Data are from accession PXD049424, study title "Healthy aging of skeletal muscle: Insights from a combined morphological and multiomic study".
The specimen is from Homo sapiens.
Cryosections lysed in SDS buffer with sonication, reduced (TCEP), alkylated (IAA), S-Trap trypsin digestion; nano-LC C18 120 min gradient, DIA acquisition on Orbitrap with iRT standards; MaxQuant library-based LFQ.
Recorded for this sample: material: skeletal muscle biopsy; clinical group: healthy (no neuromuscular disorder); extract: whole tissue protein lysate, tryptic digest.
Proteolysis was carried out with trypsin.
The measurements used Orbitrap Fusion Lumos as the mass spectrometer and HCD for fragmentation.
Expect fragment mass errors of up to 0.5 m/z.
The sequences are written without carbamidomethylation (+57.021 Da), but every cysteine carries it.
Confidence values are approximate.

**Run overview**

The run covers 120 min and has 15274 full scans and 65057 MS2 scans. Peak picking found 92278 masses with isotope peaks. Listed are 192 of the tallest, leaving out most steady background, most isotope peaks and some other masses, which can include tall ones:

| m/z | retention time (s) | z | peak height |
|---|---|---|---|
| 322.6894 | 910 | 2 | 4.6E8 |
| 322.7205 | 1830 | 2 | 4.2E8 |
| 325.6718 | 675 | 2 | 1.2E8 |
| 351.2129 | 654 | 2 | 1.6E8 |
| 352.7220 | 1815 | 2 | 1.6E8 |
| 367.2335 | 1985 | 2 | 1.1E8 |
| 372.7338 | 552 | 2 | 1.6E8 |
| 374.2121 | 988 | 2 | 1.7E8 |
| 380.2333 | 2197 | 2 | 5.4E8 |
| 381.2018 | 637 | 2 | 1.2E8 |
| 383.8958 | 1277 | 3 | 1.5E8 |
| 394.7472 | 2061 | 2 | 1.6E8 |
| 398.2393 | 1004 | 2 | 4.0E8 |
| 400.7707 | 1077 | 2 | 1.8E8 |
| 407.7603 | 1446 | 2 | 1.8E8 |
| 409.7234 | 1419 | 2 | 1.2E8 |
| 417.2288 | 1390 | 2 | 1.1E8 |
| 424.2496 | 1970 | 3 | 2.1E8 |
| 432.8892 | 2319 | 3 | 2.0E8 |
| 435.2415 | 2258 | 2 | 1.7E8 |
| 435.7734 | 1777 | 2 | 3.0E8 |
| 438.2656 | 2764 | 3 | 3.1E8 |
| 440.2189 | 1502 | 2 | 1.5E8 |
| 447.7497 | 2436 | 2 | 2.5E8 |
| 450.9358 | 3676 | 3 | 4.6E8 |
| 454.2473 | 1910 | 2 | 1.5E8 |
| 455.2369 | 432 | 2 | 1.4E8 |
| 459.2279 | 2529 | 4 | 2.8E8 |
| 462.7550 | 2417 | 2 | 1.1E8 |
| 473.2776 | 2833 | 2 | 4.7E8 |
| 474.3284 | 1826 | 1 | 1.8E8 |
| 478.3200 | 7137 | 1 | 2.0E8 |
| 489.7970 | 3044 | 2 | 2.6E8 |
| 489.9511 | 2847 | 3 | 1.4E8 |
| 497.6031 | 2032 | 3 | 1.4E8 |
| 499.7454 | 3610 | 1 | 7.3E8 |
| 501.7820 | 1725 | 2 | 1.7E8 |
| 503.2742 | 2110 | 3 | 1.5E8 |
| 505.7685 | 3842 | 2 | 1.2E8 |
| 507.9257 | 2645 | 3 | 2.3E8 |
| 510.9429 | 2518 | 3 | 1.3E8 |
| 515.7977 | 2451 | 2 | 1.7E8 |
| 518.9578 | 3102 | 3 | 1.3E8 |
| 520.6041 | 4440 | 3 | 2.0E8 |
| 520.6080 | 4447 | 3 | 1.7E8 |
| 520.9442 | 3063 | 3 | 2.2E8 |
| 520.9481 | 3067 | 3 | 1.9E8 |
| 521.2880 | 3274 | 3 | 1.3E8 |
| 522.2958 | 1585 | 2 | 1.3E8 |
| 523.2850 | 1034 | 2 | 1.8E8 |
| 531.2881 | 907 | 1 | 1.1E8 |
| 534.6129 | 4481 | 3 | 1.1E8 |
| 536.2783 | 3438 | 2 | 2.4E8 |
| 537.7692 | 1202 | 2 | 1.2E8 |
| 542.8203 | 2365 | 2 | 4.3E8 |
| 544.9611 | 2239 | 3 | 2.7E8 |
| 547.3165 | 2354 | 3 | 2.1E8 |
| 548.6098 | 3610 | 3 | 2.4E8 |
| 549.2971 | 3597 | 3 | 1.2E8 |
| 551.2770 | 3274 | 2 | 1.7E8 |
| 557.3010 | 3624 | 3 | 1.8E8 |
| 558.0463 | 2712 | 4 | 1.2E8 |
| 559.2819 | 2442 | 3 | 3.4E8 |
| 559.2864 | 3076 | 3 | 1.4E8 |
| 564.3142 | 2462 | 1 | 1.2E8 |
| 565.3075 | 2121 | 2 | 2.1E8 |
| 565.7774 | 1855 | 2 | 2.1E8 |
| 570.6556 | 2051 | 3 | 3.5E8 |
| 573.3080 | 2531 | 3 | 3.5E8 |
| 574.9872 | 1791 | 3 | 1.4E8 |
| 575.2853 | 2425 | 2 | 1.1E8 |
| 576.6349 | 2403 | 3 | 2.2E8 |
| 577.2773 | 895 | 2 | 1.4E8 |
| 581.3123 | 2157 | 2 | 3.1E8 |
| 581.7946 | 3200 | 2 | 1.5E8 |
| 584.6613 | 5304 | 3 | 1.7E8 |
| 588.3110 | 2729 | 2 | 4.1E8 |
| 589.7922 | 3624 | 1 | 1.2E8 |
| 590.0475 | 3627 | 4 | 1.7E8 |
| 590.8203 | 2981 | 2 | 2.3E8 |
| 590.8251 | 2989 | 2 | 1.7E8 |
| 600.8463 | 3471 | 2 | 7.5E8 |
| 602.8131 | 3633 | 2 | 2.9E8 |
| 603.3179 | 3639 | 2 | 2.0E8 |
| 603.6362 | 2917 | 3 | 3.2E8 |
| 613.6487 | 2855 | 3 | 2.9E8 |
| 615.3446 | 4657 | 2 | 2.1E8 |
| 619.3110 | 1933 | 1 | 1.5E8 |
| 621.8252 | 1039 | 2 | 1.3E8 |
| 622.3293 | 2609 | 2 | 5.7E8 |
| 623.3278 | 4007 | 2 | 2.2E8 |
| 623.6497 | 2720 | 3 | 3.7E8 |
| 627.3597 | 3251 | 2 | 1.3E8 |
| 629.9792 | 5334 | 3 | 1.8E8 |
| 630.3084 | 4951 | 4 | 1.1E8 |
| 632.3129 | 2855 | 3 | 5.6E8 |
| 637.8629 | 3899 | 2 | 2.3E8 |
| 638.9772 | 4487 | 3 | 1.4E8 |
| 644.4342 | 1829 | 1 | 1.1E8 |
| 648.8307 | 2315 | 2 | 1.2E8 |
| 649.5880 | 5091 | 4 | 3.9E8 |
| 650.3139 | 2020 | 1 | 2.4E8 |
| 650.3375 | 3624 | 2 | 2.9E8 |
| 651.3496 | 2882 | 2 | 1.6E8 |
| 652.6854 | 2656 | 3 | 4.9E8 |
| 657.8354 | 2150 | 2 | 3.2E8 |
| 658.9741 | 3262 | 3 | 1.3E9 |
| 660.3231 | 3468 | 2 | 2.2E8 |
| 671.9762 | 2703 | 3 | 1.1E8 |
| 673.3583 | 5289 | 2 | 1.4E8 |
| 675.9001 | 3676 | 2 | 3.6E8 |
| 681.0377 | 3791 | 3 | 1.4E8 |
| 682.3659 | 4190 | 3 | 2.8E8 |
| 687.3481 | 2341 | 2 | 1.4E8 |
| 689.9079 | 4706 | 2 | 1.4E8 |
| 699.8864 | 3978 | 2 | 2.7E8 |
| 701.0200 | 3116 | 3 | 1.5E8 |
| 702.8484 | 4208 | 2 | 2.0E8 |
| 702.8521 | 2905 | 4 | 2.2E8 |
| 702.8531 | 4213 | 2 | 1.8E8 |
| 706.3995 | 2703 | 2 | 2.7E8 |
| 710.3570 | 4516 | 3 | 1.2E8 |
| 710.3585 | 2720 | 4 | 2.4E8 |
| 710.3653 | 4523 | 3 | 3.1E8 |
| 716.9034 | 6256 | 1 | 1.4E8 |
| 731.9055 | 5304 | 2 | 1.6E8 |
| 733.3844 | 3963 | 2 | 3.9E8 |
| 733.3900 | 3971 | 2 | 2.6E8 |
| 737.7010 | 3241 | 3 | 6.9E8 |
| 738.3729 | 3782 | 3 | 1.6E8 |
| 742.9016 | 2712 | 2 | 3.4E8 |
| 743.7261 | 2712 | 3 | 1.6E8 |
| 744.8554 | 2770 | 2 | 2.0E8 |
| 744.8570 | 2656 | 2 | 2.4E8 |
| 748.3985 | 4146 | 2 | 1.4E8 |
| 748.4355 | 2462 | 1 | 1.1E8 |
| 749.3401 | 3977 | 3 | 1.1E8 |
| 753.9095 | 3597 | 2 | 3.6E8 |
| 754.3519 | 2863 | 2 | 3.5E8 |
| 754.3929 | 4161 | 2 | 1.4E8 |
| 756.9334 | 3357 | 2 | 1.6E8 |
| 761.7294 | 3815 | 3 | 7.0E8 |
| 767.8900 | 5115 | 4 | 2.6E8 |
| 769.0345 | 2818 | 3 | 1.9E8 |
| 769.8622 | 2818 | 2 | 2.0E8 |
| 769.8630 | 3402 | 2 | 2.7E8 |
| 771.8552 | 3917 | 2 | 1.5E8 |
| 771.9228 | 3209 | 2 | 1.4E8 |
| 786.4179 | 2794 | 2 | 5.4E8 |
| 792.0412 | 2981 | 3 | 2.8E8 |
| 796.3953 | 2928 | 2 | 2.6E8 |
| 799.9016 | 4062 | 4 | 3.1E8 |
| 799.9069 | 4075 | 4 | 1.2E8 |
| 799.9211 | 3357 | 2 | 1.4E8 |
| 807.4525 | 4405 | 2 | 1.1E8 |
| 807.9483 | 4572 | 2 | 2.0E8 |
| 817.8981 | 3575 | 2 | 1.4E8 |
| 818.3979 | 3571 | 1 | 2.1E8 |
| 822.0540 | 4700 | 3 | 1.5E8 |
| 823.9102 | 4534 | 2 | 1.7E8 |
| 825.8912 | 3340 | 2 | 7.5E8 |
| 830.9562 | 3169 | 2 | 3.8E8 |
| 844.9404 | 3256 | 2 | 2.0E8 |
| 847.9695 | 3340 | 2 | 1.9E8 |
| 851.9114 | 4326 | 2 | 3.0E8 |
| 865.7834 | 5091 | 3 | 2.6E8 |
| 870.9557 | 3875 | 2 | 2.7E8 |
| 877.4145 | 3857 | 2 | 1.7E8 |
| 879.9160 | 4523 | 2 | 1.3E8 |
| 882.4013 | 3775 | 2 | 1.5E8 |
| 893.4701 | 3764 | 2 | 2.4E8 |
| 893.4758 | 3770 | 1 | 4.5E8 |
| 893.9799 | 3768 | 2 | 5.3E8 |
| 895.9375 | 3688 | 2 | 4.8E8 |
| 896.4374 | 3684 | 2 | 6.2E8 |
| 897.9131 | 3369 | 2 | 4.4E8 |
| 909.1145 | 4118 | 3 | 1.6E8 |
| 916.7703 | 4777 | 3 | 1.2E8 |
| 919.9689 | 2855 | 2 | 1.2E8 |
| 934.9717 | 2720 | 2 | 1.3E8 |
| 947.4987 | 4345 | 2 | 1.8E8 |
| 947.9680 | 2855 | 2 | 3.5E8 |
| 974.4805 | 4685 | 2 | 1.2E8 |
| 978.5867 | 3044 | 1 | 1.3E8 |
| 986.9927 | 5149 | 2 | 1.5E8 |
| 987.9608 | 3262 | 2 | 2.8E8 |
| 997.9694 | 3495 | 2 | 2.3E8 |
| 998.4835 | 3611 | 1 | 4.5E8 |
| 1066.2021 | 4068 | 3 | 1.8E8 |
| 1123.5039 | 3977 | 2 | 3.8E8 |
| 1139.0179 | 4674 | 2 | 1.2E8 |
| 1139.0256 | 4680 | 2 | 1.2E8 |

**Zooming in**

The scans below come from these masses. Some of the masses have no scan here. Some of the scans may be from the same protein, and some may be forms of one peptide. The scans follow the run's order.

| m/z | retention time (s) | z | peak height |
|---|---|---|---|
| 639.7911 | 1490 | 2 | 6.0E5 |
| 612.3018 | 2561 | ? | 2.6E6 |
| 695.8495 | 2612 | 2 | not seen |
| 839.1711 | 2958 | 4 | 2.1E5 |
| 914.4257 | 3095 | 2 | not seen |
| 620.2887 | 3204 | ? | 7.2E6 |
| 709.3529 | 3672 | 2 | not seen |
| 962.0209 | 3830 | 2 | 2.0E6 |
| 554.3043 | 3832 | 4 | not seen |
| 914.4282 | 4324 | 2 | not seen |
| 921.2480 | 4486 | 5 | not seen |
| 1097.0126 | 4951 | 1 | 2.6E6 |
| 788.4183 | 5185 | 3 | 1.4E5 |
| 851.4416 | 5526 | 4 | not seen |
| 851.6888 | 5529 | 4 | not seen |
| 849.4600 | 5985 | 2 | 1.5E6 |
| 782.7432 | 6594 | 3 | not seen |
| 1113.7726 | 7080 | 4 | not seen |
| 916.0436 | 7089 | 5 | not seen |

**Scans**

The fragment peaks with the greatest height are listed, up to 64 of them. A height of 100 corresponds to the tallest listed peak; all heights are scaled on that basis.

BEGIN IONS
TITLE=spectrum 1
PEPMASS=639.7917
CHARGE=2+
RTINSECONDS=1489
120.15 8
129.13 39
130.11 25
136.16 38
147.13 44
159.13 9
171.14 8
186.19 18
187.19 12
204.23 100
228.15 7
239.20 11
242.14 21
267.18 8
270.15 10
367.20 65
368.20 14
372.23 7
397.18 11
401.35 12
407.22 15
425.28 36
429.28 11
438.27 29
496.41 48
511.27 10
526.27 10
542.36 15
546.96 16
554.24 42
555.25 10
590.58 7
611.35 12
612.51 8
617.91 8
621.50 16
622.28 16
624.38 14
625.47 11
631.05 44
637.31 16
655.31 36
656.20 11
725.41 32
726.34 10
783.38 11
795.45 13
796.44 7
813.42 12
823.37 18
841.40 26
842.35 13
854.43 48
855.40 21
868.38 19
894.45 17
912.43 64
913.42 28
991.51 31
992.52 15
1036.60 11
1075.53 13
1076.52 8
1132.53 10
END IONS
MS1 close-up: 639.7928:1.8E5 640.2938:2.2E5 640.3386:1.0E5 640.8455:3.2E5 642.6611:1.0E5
Putative IDs:
- (+27.99)-ASTHETWAYGK 85%
- something unlisted 15%
From: Alpha-actinin-2 (ACTN2, P35609)
Fragment assignments:
y2: 204.23
y3: 367.20
b8: 912.43
y8^2: 496.41
y7: 854.43
precursor-H2O^2: 631.05
y1: 147.13
b5: 554.24
y1-H2O: 129.13
immonium Y: 136.16
b6: 655.31
b4: 425.28
y6: 725.41
y8: 991.51
y4: 438.27
b8 13C: 913.42
b7: 841.40
y7 13C: 855.40
b7-H2O: 823.37
y2-H2O: 186.19
b8-H2O: 894.45
y9^2: 546.96
b6-H2O: 637.31
y8 13C: 992.52
b4-H2O: 407.22
y3 13C: 368.20
y5: 624.38
b9: 1075.53
b7 13C: 842.35
a7: 813.42
a4: 397.18
b6 13C: 656.20
b3-H2O: 270.15
a5: 526.27
y6 13C: 726.34
b5 13C: 555.25
b10: 1132.53
b9 13C: 1076.52
y10^2: 590.58

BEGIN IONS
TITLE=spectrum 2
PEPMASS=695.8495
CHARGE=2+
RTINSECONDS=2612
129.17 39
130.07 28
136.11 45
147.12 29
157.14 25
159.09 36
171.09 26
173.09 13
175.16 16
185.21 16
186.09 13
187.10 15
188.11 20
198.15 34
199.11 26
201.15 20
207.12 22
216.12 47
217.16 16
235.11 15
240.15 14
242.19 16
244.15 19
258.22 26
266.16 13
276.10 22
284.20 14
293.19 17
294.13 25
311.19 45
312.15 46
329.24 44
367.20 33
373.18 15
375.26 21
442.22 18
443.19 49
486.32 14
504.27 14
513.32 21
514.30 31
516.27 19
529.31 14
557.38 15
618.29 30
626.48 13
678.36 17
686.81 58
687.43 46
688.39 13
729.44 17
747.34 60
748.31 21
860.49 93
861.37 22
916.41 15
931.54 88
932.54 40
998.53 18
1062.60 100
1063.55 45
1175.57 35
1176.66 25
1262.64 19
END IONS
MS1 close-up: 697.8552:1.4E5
Putative IDs:
- QSIMAIQ(+0.98)NEVEK 80%
- QSIMAIQN(+0.98)EVEK 15%
From: Alpha-actinin-2 (ACTN2, P35609)
Fragment assignments under the best match:
y9: 1062.60
y7: 860.49
y8: 931.54
y6: 747.34
precursor-H2O^2: 686.81
b4-NH3: 443.19
b2: 216.12
b3-NH3: 312.15
y9 13C: 1063.55
b3-H2O: 311.19
b3: 329.24
y8 13C: 932.54
y1-H2O: 129.17
y10: 1175.57
b2-H2O: 198.15
b5-NH3: 514.30
y5: 618.29
y1: 147.12
y2-H2O: 258.22
y10 13C: 1176.66
y7 13C: 861.37
y2: 276.10
y3: 375.26
y6 13C: 748.31
b5-H2O: 513.32
a2: 188.11
y11: 1262.64
b9-H2O: 998.53
b4-H2O: 442.22
y4: 504.27
y4-H2O: 486.32

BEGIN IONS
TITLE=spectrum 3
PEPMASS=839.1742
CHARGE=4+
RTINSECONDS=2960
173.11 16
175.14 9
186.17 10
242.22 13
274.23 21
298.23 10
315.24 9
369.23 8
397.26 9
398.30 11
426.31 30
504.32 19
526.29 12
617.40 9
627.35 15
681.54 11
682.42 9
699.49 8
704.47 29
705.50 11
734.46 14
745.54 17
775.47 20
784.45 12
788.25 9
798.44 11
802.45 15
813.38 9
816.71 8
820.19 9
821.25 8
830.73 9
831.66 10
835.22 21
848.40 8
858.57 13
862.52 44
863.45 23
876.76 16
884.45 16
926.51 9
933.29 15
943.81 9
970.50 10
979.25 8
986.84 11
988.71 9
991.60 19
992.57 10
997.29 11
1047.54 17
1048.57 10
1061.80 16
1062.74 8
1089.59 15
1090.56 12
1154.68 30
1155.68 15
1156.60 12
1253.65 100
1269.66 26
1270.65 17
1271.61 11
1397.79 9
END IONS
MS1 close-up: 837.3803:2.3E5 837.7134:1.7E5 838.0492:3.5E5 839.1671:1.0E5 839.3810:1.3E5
Putative IDs:
- ASTHETWAYGKEQILLQKDYESASLTEVR 99%
From: Alpha-actinin-2 (ACTN2, P35609)
Fragment assignments:
y8: 862.52
y6: 704.47
y11: 1269.66
y8 13C: 863.45
y2: 274.23
y7: 775.47
y9: 991.60
y4: 504.32
y11 13C: 1270.65
b9: 1047.54
b13^2: 745.54
y15^2: 876.76
b8: 884.45
y18^2: 1061.80
b6: 627.35
y16^2: 933.29
b15^2: 858.57
b3-H2O: 242.22
b5: 526.29
y6 13C: 705.50
b12^2: 681.54
y25^3: 986.84
y17^2: 997.29
b9 13C: 1048.57
y9 13C: 992.57
y14^2: 820.19
y5: 617.40
y1: 175.14
y24^3: 943.81
y12: 1397.79
b4: 397.26
b7: 813.38
y12^2: 699.49
a4: 369.23
b17^2: 979.25

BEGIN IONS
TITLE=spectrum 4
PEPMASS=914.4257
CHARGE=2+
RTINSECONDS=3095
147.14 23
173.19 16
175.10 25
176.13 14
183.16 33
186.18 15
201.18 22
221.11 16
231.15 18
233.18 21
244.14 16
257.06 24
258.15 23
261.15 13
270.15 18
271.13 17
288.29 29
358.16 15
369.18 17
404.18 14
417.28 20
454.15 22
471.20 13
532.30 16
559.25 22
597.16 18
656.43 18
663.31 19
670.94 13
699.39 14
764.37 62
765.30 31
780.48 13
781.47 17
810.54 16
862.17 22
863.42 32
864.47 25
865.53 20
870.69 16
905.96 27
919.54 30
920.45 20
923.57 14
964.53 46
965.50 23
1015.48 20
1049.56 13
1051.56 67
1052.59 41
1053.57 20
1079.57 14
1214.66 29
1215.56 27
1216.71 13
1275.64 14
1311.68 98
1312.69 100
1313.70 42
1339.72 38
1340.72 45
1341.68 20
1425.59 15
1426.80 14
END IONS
Putative IDs: unidentified

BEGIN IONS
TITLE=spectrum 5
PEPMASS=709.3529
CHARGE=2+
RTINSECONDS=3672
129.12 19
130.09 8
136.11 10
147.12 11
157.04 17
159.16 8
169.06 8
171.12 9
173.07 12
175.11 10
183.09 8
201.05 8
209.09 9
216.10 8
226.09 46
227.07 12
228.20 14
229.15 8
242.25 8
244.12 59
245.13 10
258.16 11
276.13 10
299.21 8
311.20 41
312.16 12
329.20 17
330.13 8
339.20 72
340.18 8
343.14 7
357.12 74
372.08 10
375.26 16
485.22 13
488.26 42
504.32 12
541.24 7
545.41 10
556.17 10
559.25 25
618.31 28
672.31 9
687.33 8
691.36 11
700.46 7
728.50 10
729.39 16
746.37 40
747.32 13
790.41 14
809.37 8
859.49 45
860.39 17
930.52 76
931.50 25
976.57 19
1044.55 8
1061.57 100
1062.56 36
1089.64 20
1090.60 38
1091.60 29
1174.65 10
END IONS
Putative IDs:
- (+27.99)-QSIMAIQNEVEK 90%
From: Alpha-actinin-2 (ACTN2, P35609)
Fragment assignments:
y9: 1061.57
y8: 930.52
b3: 357.12
b3-H2O: 339.20
b2: 244.12
b2-H2O: 226.09
y7: 859.49
b4: 488.26
y6: 746.37
y9 13C: 1062.56
y5: 618.31
b5: 559.25
y8 13C: 931.50
a1 or y1-H2O: 129.12
b1: 157.04
y7 13C: 860.39
a3: 329.20
y6-NH3: 729.39
y3: 375.26
y6 13C: 747.32
y4: 504.32
y2-H2O: 258.16
y1: 147.12
y10: 1174.65
y2: 276.13
b6: 672.31
a2: 216.10
y9-NH3: 1044.55
precursor-H2O^2: 700.46
b5-H2O: 541.24

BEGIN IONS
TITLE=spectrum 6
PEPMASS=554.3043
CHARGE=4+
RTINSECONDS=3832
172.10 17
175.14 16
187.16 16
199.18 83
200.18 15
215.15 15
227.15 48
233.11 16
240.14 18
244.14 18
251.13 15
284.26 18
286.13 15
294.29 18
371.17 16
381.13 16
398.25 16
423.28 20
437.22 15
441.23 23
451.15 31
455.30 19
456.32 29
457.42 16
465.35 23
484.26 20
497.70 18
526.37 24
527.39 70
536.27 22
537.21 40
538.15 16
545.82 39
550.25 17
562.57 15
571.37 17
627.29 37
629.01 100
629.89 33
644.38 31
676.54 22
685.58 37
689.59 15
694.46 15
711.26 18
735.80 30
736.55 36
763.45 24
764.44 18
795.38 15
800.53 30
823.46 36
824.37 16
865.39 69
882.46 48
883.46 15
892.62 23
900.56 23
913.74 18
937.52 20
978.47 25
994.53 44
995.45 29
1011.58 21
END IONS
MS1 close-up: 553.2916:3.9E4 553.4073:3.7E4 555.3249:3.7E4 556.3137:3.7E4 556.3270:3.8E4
Putative IDs:
- MEKLLETIDQLHLEFAKR 99%
From: Alpha-actinin-2 (ACTN2, P35609)
Fragment assignments:
y10^2: 629.01
b9^2: 537.21
y11^2: 685.58
y13^2: 800.53
y12^2: 735.80
y6: 763.45
y7: 900.56
b7^2: 423.28
b4-H2O: 484.26
y15^2: 913.74
y9^2: 571.37
a2: 233.11
y1: 175.14
b3-H2O: 371.17

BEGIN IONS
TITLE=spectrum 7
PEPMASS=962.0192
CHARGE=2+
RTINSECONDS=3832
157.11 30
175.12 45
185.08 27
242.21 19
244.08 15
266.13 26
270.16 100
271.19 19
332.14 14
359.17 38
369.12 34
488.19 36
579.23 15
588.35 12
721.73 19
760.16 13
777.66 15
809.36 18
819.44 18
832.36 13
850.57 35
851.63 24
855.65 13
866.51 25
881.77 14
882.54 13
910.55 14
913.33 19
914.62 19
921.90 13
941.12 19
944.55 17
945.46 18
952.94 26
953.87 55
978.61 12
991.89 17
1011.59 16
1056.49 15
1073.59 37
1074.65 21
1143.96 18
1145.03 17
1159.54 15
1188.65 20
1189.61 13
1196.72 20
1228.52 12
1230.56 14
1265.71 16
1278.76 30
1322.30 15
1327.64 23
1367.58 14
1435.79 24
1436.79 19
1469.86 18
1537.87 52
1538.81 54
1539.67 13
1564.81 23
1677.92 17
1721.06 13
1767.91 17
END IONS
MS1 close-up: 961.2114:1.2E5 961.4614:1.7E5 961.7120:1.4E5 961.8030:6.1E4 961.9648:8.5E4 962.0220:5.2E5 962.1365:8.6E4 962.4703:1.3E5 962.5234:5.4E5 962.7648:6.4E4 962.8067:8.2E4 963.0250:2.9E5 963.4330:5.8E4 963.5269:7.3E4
Putative IDs:
- (+27.99)-QLVPIRDQSLQEELAR 90%
From: Alpha-actinin-2 (ACTN2, P35609)
Fragment assignments:
b2: 270.16
precursor-NH3^2: 953.87
y1: 175.12
y3: 359.17
y9: 1073.59
y4: 488.19
b7: 850.57
b3: 369.12
b1: 157.11
a11: 1278.76
precursor-H2O^2: 952.94
b7 13C: 851.63
b12: 1435.79
y11-NH3: 1327.64
b13: 1564.81
y9 13C: 1074.65
y10: 1188.65
b12 13C: 1436.79
a2: 242.21
y8: 945.46
b14: 1677.92
b5: 579.23
y10 13C: 1189.61
b8: 978.61

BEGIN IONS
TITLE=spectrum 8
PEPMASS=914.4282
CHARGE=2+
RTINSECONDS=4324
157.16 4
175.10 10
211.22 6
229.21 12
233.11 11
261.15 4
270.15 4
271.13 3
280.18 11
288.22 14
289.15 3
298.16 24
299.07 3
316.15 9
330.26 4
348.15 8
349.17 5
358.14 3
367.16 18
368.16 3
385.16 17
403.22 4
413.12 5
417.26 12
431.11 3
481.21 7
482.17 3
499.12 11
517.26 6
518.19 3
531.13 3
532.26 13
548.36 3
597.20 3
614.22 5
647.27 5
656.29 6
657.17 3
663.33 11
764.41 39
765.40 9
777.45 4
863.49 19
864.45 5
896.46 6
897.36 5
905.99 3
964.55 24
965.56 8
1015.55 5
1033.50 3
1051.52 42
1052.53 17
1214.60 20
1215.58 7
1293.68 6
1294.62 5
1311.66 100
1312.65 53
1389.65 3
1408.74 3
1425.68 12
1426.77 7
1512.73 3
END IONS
Putative IDs:
- (+27.99)-ISSSNPYSTVTMDELR 85%
- something unlisted 15%
From: Alpha-actinin-2 (ACTN2, P35609)
Fragment assignments:
y11: 1311.66
y11 13C: 1312.65
y9: 1051.52
y6: 764.41
y8: 964.55
b3-H2O: 298.16
y10: 1214.60
y7: 863.49
b4-H2O: 385.16
y9 13C: 1052.53
y2 or a3: 288.22
y4: 532.26
y12: 1425.68
b2: 229.21
y3: 417.26
b5-H2O: 499.12
y5: 663.33
y1: 175.10
y6 13C: 765.40
b3: 316.15
y12 13C: 1426.77
y10 13C: 1215.58
b2-H2O: 211.22
y11^2: 656.29
y11-H2O: 1293.68
b5: 517.26
b6: 614.22
y2-H2O: 270.15
b7: 777.45
y1-H2O: 157.16
b4: 403.22
y12-NH3: 1408.74
y13: 1512.73
y9-H2O: 1033.50
b6-NH3: 597.20

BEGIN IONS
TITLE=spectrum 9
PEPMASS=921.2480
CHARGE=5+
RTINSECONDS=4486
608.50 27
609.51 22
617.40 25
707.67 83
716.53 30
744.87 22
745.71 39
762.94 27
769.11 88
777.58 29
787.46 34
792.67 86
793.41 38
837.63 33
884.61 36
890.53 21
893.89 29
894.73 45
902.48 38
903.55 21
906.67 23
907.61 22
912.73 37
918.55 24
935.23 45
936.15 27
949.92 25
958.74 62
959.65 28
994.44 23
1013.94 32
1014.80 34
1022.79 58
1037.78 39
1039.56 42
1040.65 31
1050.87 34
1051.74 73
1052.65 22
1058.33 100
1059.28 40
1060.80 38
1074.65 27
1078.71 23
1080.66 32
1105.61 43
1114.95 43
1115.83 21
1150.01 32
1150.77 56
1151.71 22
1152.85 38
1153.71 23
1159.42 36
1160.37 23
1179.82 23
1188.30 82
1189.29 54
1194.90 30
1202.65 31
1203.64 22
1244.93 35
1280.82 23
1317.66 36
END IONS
Putative IDs: unknown

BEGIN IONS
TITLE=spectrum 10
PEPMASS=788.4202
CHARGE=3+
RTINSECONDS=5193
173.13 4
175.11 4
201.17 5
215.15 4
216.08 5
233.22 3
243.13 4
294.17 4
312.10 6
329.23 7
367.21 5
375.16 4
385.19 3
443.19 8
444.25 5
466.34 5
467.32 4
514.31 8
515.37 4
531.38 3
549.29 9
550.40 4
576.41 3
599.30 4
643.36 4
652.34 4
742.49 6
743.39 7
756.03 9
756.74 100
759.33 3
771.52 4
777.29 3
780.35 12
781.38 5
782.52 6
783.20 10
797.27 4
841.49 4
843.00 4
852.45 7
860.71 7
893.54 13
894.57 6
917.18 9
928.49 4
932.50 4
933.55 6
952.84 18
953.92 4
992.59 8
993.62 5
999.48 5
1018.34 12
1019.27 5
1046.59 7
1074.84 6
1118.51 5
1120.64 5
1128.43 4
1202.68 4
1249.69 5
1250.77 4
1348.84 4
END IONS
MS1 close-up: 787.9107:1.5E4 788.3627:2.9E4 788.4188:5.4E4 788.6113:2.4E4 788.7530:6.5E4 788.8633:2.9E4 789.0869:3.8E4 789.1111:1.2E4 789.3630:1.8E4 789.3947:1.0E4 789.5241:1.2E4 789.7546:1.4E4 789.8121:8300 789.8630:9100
Putative IDs:
- QSIMAIQNEVEKVIQSYNIR 99%
From: Alpha-actinin-2 (ACTN2, P35609)
Fragment assignments:
y16^2: 952.84
y7: 893.54
y6: 780.35
y17^2: 1018.34
y15^2: 917.18
b4-NH3: 443.19
b5-NH3: 514.31
y8: 992.59
b3: 329.23
y14^2: 860.71
y18^2: 1074.84
y7 13C: 894.57
y9: 1120.64
y6 13C: 781.38
y10: 1249.69
y8 13C: 993.62
b2: 216.08
y5: 652.34
y1: 175.11
y10 13C: 1250.77
y11: 1348.84
b5-NH3 13C: 515.37
b5: 531.38

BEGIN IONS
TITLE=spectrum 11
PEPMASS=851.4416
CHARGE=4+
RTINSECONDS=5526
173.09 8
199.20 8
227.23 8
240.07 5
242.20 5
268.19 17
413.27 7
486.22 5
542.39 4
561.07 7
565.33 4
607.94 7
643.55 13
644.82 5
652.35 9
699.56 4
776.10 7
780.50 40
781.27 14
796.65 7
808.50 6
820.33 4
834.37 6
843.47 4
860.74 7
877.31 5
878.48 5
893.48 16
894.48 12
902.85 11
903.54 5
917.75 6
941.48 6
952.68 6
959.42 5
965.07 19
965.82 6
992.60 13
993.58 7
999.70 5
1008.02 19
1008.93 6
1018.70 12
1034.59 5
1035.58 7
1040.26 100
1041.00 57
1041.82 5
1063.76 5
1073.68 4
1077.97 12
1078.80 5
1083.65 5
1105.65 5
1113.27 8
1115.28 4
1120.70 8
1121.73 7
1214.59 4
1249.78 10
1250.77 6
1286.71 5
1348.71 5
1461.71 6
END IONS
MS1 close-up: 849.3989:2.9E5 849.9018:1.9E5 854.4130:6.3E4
Compared with scan 10, this peptide measures about 1039.50 Da heavier. Shared peaks include scan 10's y5, y6, y7, y8, y9, y10, y11 and y16^2.
Putative IDs:
- ATLPEADGERQSIMAIQNEVEKVIQSYNIR 90%
From: Alpha-actinin-2 (ACTN2, P35609)
Fragment assignments:
y27^3: 1040.26
y6: 780.50
b3-H2O: 268.19
y7: 893.48
y8: 992.60
b20^2 or y28^3: 1077.97
y23^3: 902.85
y10: 1249.78
y5: 652.35
y9: 1120.70
b2: 173.09
y9 13C: 1121.73
y8 13C: 993.58
y10 13C: 1250.77
y16^2: 952.68
y11: 1348.71

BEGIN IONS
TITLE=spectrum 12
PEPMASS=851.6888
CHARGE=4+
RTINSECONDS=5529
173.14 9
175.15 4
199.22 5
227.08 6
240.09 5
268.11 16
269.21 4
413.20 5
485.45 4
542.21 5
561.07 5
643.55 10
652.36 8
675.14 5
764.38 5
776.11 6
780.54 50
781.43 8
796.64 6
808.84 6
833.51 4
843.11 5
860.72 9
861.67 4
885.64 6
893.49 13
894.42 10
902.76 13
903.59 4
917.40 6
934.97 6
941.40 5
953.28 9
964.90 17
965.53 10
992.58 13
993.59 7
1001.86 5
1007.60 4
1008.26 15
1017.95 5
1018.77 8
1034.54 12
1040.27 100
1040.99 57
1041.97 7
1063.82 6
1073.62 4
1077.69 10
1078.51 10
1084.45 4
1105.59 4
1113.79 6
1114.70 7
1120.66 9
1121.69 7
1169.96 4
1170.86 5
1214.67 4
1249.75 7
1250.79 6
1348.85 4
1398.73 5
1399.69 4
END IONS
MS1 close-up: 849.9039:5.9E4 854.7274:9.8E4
Putative IDs:
- ATLPEADGERQSIMAIQNEVEKVIQSYNIR as its M+1 isotope 55%
- ATLPEADGERQSIMAIQ(+0.98)NEVEKVIQSYNIR 10%
- ATLPEADGERQSIMAIQN(+0.98)EVEKVIQSYNIR 10%
- ATLPEADGERQ(+0.98)SIMAIQNEVEKVIQSYNIR 5%
- something unlisted 20%
From: Alpha-actinin-2 (ACTN2, P35609), if the peptide is right
Fragment assignments under the best match:
y27^3: 1040.27
y6: 780.54
y25^3: 964.90
b3-H2O: 268.11
y7: 893.49
y23^3: 902.76
y8: 992.58
b20^2: 1077.69
b2: 173.14
y9: 1120.66
y14^2: 860.72
y6 13C: 781.43
y5: 652.36
y9 13C: 1121.69
y10: 1249.75
y8 13C: 993.59
y10 13C: 1250.79
y13^2: 796.64
y11: 1348.85
y1: 175.15
b16-H2O^2: 833.51

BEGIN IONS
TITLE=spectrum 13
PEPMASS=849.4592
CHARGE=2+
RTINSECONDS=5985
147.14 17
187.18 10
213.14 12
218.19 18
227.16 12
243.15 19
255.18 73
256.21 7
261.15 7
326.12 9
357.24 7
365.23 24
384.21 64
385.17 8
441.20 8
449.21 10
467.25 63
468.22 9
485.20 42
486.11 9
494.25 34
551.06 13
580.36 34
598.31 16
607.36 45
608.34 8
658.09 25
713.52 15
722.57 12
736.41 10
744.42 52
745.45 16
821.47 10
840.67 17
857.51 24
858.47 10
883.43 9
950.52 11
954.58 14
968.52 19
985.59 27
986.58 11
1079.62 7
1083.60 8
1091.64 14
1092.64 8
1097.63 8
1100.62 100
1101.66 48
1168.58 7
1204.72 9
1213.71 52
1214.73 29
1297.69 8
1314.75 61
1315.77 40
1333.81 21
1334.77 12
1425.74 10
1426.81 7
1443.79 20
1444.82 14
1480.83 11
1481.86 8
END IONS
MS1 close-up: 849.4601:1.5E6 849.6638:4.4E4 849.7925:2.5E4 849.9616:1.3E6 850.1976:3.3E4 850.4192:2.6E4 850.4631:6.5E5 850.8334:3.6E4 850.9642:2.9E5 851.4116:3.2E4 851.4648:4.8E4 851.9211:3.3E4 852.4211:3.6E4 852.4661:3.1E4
Putative IDs:
- (+27.99)-LLETIDQLHLEFAK 85%
- something unlisted 15%
From: Alpha-actinin-2 (ACTN2, P35609)
Fragment assignments:
y9: 1100.62
b2: 255.18
b3: 384.21
b4-H2O: 467.25
y11: 1314.75
y6: 744.42
y10: 1213.71
y9 13C: 1101.66
y5: 607.36
b4: 485.20
y11 13C: 1315.77
b5-H2O: 580.36
y4: 494.25
y10 13C: 1214.73
y8: 985.59
y11^2: 658.09
y7: 857.51
y3: 365.23
b11: 1333.81
y12: 1443.79
y8-NH3: 968.52
y2: 218.19
y1: 147.14
precursor-H2O^2: 840.67
y6 13C: 745.45
b5: 598.31
b6 or y12-H2O^2: 713.52
b8: 954.58
b9: 1091.64
y12 13C: 1444.82
y9^2: 551.06
y12^2: 722.57
a2: 227.16
b11 13C: 1334.77
y8 13C: 986.58
b12: 1480.83
y7 13C: 858.47
y12-H2O: 1425.74
b4-H2O 13C: 468.22
b4 13C: 486.11
b10: 1204.72
b3 13C: 385.17
b9 13C: 1092.64
y9-NH3: 1083.60
y5 13C: 608.34
b12 13C: 1481.86
y11-NH3: 1297.69

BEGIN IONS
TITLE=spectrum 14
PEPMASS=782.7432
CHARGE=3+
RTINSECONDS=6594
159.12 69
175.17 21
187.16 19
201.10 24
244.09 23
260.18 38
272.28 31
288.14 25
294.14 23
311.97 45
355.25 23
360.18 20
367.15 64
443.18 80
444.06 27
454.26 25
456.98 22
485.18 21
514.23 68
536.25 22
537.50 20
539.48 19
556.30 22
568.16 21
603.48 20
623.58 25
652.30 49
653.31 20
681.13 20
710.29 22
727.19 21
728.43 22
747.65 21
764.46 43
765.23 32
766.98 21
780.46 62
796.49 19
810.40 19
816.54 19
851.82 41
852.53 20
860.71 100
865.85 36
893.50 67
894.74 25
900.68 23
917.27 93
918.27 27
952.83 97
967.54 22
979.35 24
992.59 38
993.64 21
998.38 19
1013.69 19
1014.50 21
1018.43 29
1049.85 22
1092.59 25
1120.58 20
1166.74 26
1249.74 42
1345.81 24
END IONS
Relative to scan 10, the neutral mass is about 17.03 Da lighter. Shared peaks include scan 10's y7, y8, y9, y10, y14^2, y15^2, y16^2 and y17^2. Moved by the same mass: that scan's b5 to 514.23.
Putative IDs:
- (-17.03)-QSIMAIQNEVEKVIQSYNIR 99%
From: Alpha-actinin-2 (ACTN2, P35609)
Fragment assignments:
y14^2: 860.71
y16^2: 952.83
y15^2: 917.27
b4: 443.18
b5: 514.23
y7: 893.50
y6: 780.46
y5: 652.30
y10: 1249.74
y8: 992.59
y17^2: 1018.43
b4 13C: 444.06
y2: 288.14
b3-H2O: 294.14
y1: 175.17
y8 13C: 993.64
y9: 1120.58
y5 13C: 653.31
y13^2: 796.49
b9: 998.38

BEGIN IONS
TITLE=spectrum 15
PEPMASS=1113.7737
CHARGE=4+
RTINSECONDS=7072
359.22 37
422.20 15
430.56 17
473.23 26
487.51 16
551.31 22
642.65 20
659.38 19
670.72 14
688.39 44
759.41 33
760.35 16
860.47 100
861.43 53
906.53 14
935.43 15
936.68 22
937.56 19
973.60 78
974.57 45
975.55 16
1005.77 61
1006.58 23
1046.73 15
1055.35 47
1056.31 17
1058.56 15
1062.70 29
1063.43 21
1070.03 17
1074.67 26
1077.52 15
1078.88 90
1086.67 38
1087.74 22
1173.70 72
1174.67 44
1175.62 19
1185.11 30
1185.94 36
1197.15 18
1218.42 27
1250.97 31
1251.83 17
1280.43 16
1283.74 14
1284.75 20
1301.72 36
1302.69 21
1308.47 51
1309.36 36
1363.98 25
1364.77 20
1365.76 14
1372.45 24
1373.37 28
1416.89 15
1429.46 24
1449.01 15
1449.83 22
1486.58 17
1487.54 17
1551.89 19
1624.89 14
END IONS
Putative IDs:
- AAPFNNWM(+15.99)EGAM(+15.99)EDLQDMFIVHSIEEIQSLITAHEQFK 85%
- AAPFNNWM(+15.99)EGAMEDLQDM(+15.99)FIVHSIEEIQSLITAHEQFK 10%
From: Alpha-actinin-2 (ACTN2, P35609)
Fragment assignments under the best match:
y7: 860.47
y8: 973.60
y10: 1173.70
y17^2: 1005.77
y7 13C: 861.43
y22^2: 1308.47
y18^2: 1055.35
y8 13C: 974.57
y10 13C: 1174.67
y5: 688.39
y9: 1086.67
a4: 359.22
y11: 1301.72
y6: 759.41
y21^2: 1250.97
y20^2: 1185.11
y23^2: 1372.45
y9 13C: 1087.74
y4: 551.31
y11 13C: 1302.69
y11-NH3: 1284.75
y25^2: 1486.58
y8^2: 487.51
y6 13C: 760.35
y3: 422.20
b9: 1077.52
y11-H2O: 1283.74

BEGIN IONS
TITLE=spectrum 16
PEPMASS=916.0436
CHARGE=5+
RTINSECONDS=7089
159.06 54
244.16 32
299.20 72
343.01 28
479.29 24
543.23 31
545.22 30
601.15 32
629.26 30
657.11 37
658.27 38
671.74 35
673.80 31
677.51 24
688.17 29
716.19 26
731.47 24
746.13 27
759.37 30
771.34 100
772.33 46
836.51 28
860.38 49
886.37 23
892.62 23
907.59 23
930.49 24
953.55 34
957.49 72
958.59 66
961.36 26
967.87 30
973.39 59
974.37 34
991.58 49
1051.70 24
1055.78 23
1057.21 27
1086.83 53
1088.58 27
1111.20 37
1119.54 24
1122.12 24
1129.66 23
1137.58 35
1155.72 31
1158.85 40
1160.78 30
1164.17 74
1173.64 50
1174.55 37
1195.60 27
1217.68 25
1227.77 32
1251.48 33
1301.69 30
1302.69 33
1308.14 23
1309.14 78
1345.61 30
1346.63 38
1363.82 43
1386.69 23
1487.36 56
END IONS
Against scan 15, this peptide measures about 124.12 Da heavier. Shared peaks include that scan's y6, y7, y8, y10, y11 and y22^2.
Putative IDs:
- RAAPFNNWMEGAMEDLQDMFIVHSIEEIQSLITAHEQFK 99%
From: Alpha-actinin-2 (ACTN2, P35609)
Fragment assignments:
b7: 771.34
b8: 957.49
b3: 299.20
y8: 973.39
immonium W: 159.06
y10: 1173.64
y7: 860.38
b7 13C: 772.33
y10 13C: 1174.55
y8 13C: 974.37
b12^2: 673.80
b5: 543.23
y11: 1301.69
y6: 759.37
b12: 1345.61
b9^2: 545.22
b9: 1088.58
b10: 1217.68
b8^2: 479.29
y22^2: 1308.14

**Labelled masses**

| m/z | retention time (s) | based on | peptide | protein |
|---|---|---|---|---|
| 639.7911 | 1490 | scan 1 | (+27.99)-ASTHETWAYGK | ACTN2 |
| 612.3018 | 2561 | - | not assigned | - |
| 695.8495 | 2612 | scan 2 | QSIMAIQ(+0.98)NEVEK (site uncertain) | ACTN2 |
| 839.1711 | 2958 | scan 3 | ASTHETWAYGKEQILLQKDYESASLTEVR | ACTN2 |
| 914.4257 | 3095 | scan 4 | not assigned | - |
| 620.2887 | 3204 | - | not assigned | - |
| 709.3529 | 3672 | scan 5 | (+27.99)-QSIMAIQNEVEK | ACTN2 |
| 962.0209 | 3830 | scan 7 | (+27.99)-QLVPIRDQSLQEELAR | ACTN2 |
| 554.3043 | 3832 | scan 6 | MEKLLETIDQLHLEFAKR | ACTN2 |
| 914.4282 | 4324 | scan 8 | (+27.99)-ISSSNPYSTVTMDELR | ACTN2 |
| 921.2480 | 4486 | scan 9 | not assigned | - |
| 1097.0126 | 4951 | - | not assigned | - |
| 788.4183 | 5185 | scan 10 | QSIMAIQNEVEKVIQSYNIR | ACTN2 |
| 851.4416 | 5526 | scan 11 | ATLPEADGERQSIMAIQNEVEKVIQSYNIR | ACTN2 |
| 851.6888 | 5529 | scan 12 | ATLPEADGERQSIMAIQNEVEKVIQSYNIR as its M+1 isotope (uncertain) | ACTN2, if the peptide is right |
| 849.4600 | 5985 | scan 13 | (+27.99)-LLETIDQLHLEFAK | ACTN2 |
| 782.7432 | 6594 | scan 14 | (-17.03)-QSIMAIQNEVEKVIQSYNIR | ACTN2 |
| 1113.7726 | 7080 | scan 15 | AAPFNNWM(+15.99)EGAM(+15.99)EDLQDMFIVHSIEEIQSLITAHEQFK (site uncertain) | ACTN2 |
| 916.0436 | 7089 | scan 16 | RAAPFNNWMEGAMEDLQDMFIVHSIEEIQSLITAHEQFK | ACTN2 |

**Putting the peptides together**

- Scans 1, 2, 3, 5, 6, 7, 8, 10, 11, 13, 14, 15 and 16: 11 peptides of Alpha-actinin-2 (ACTN2, P35609). These scans cover residues 410-438, 507-608 and 616-631 of its 894 residues. Scan 12 may belong here too.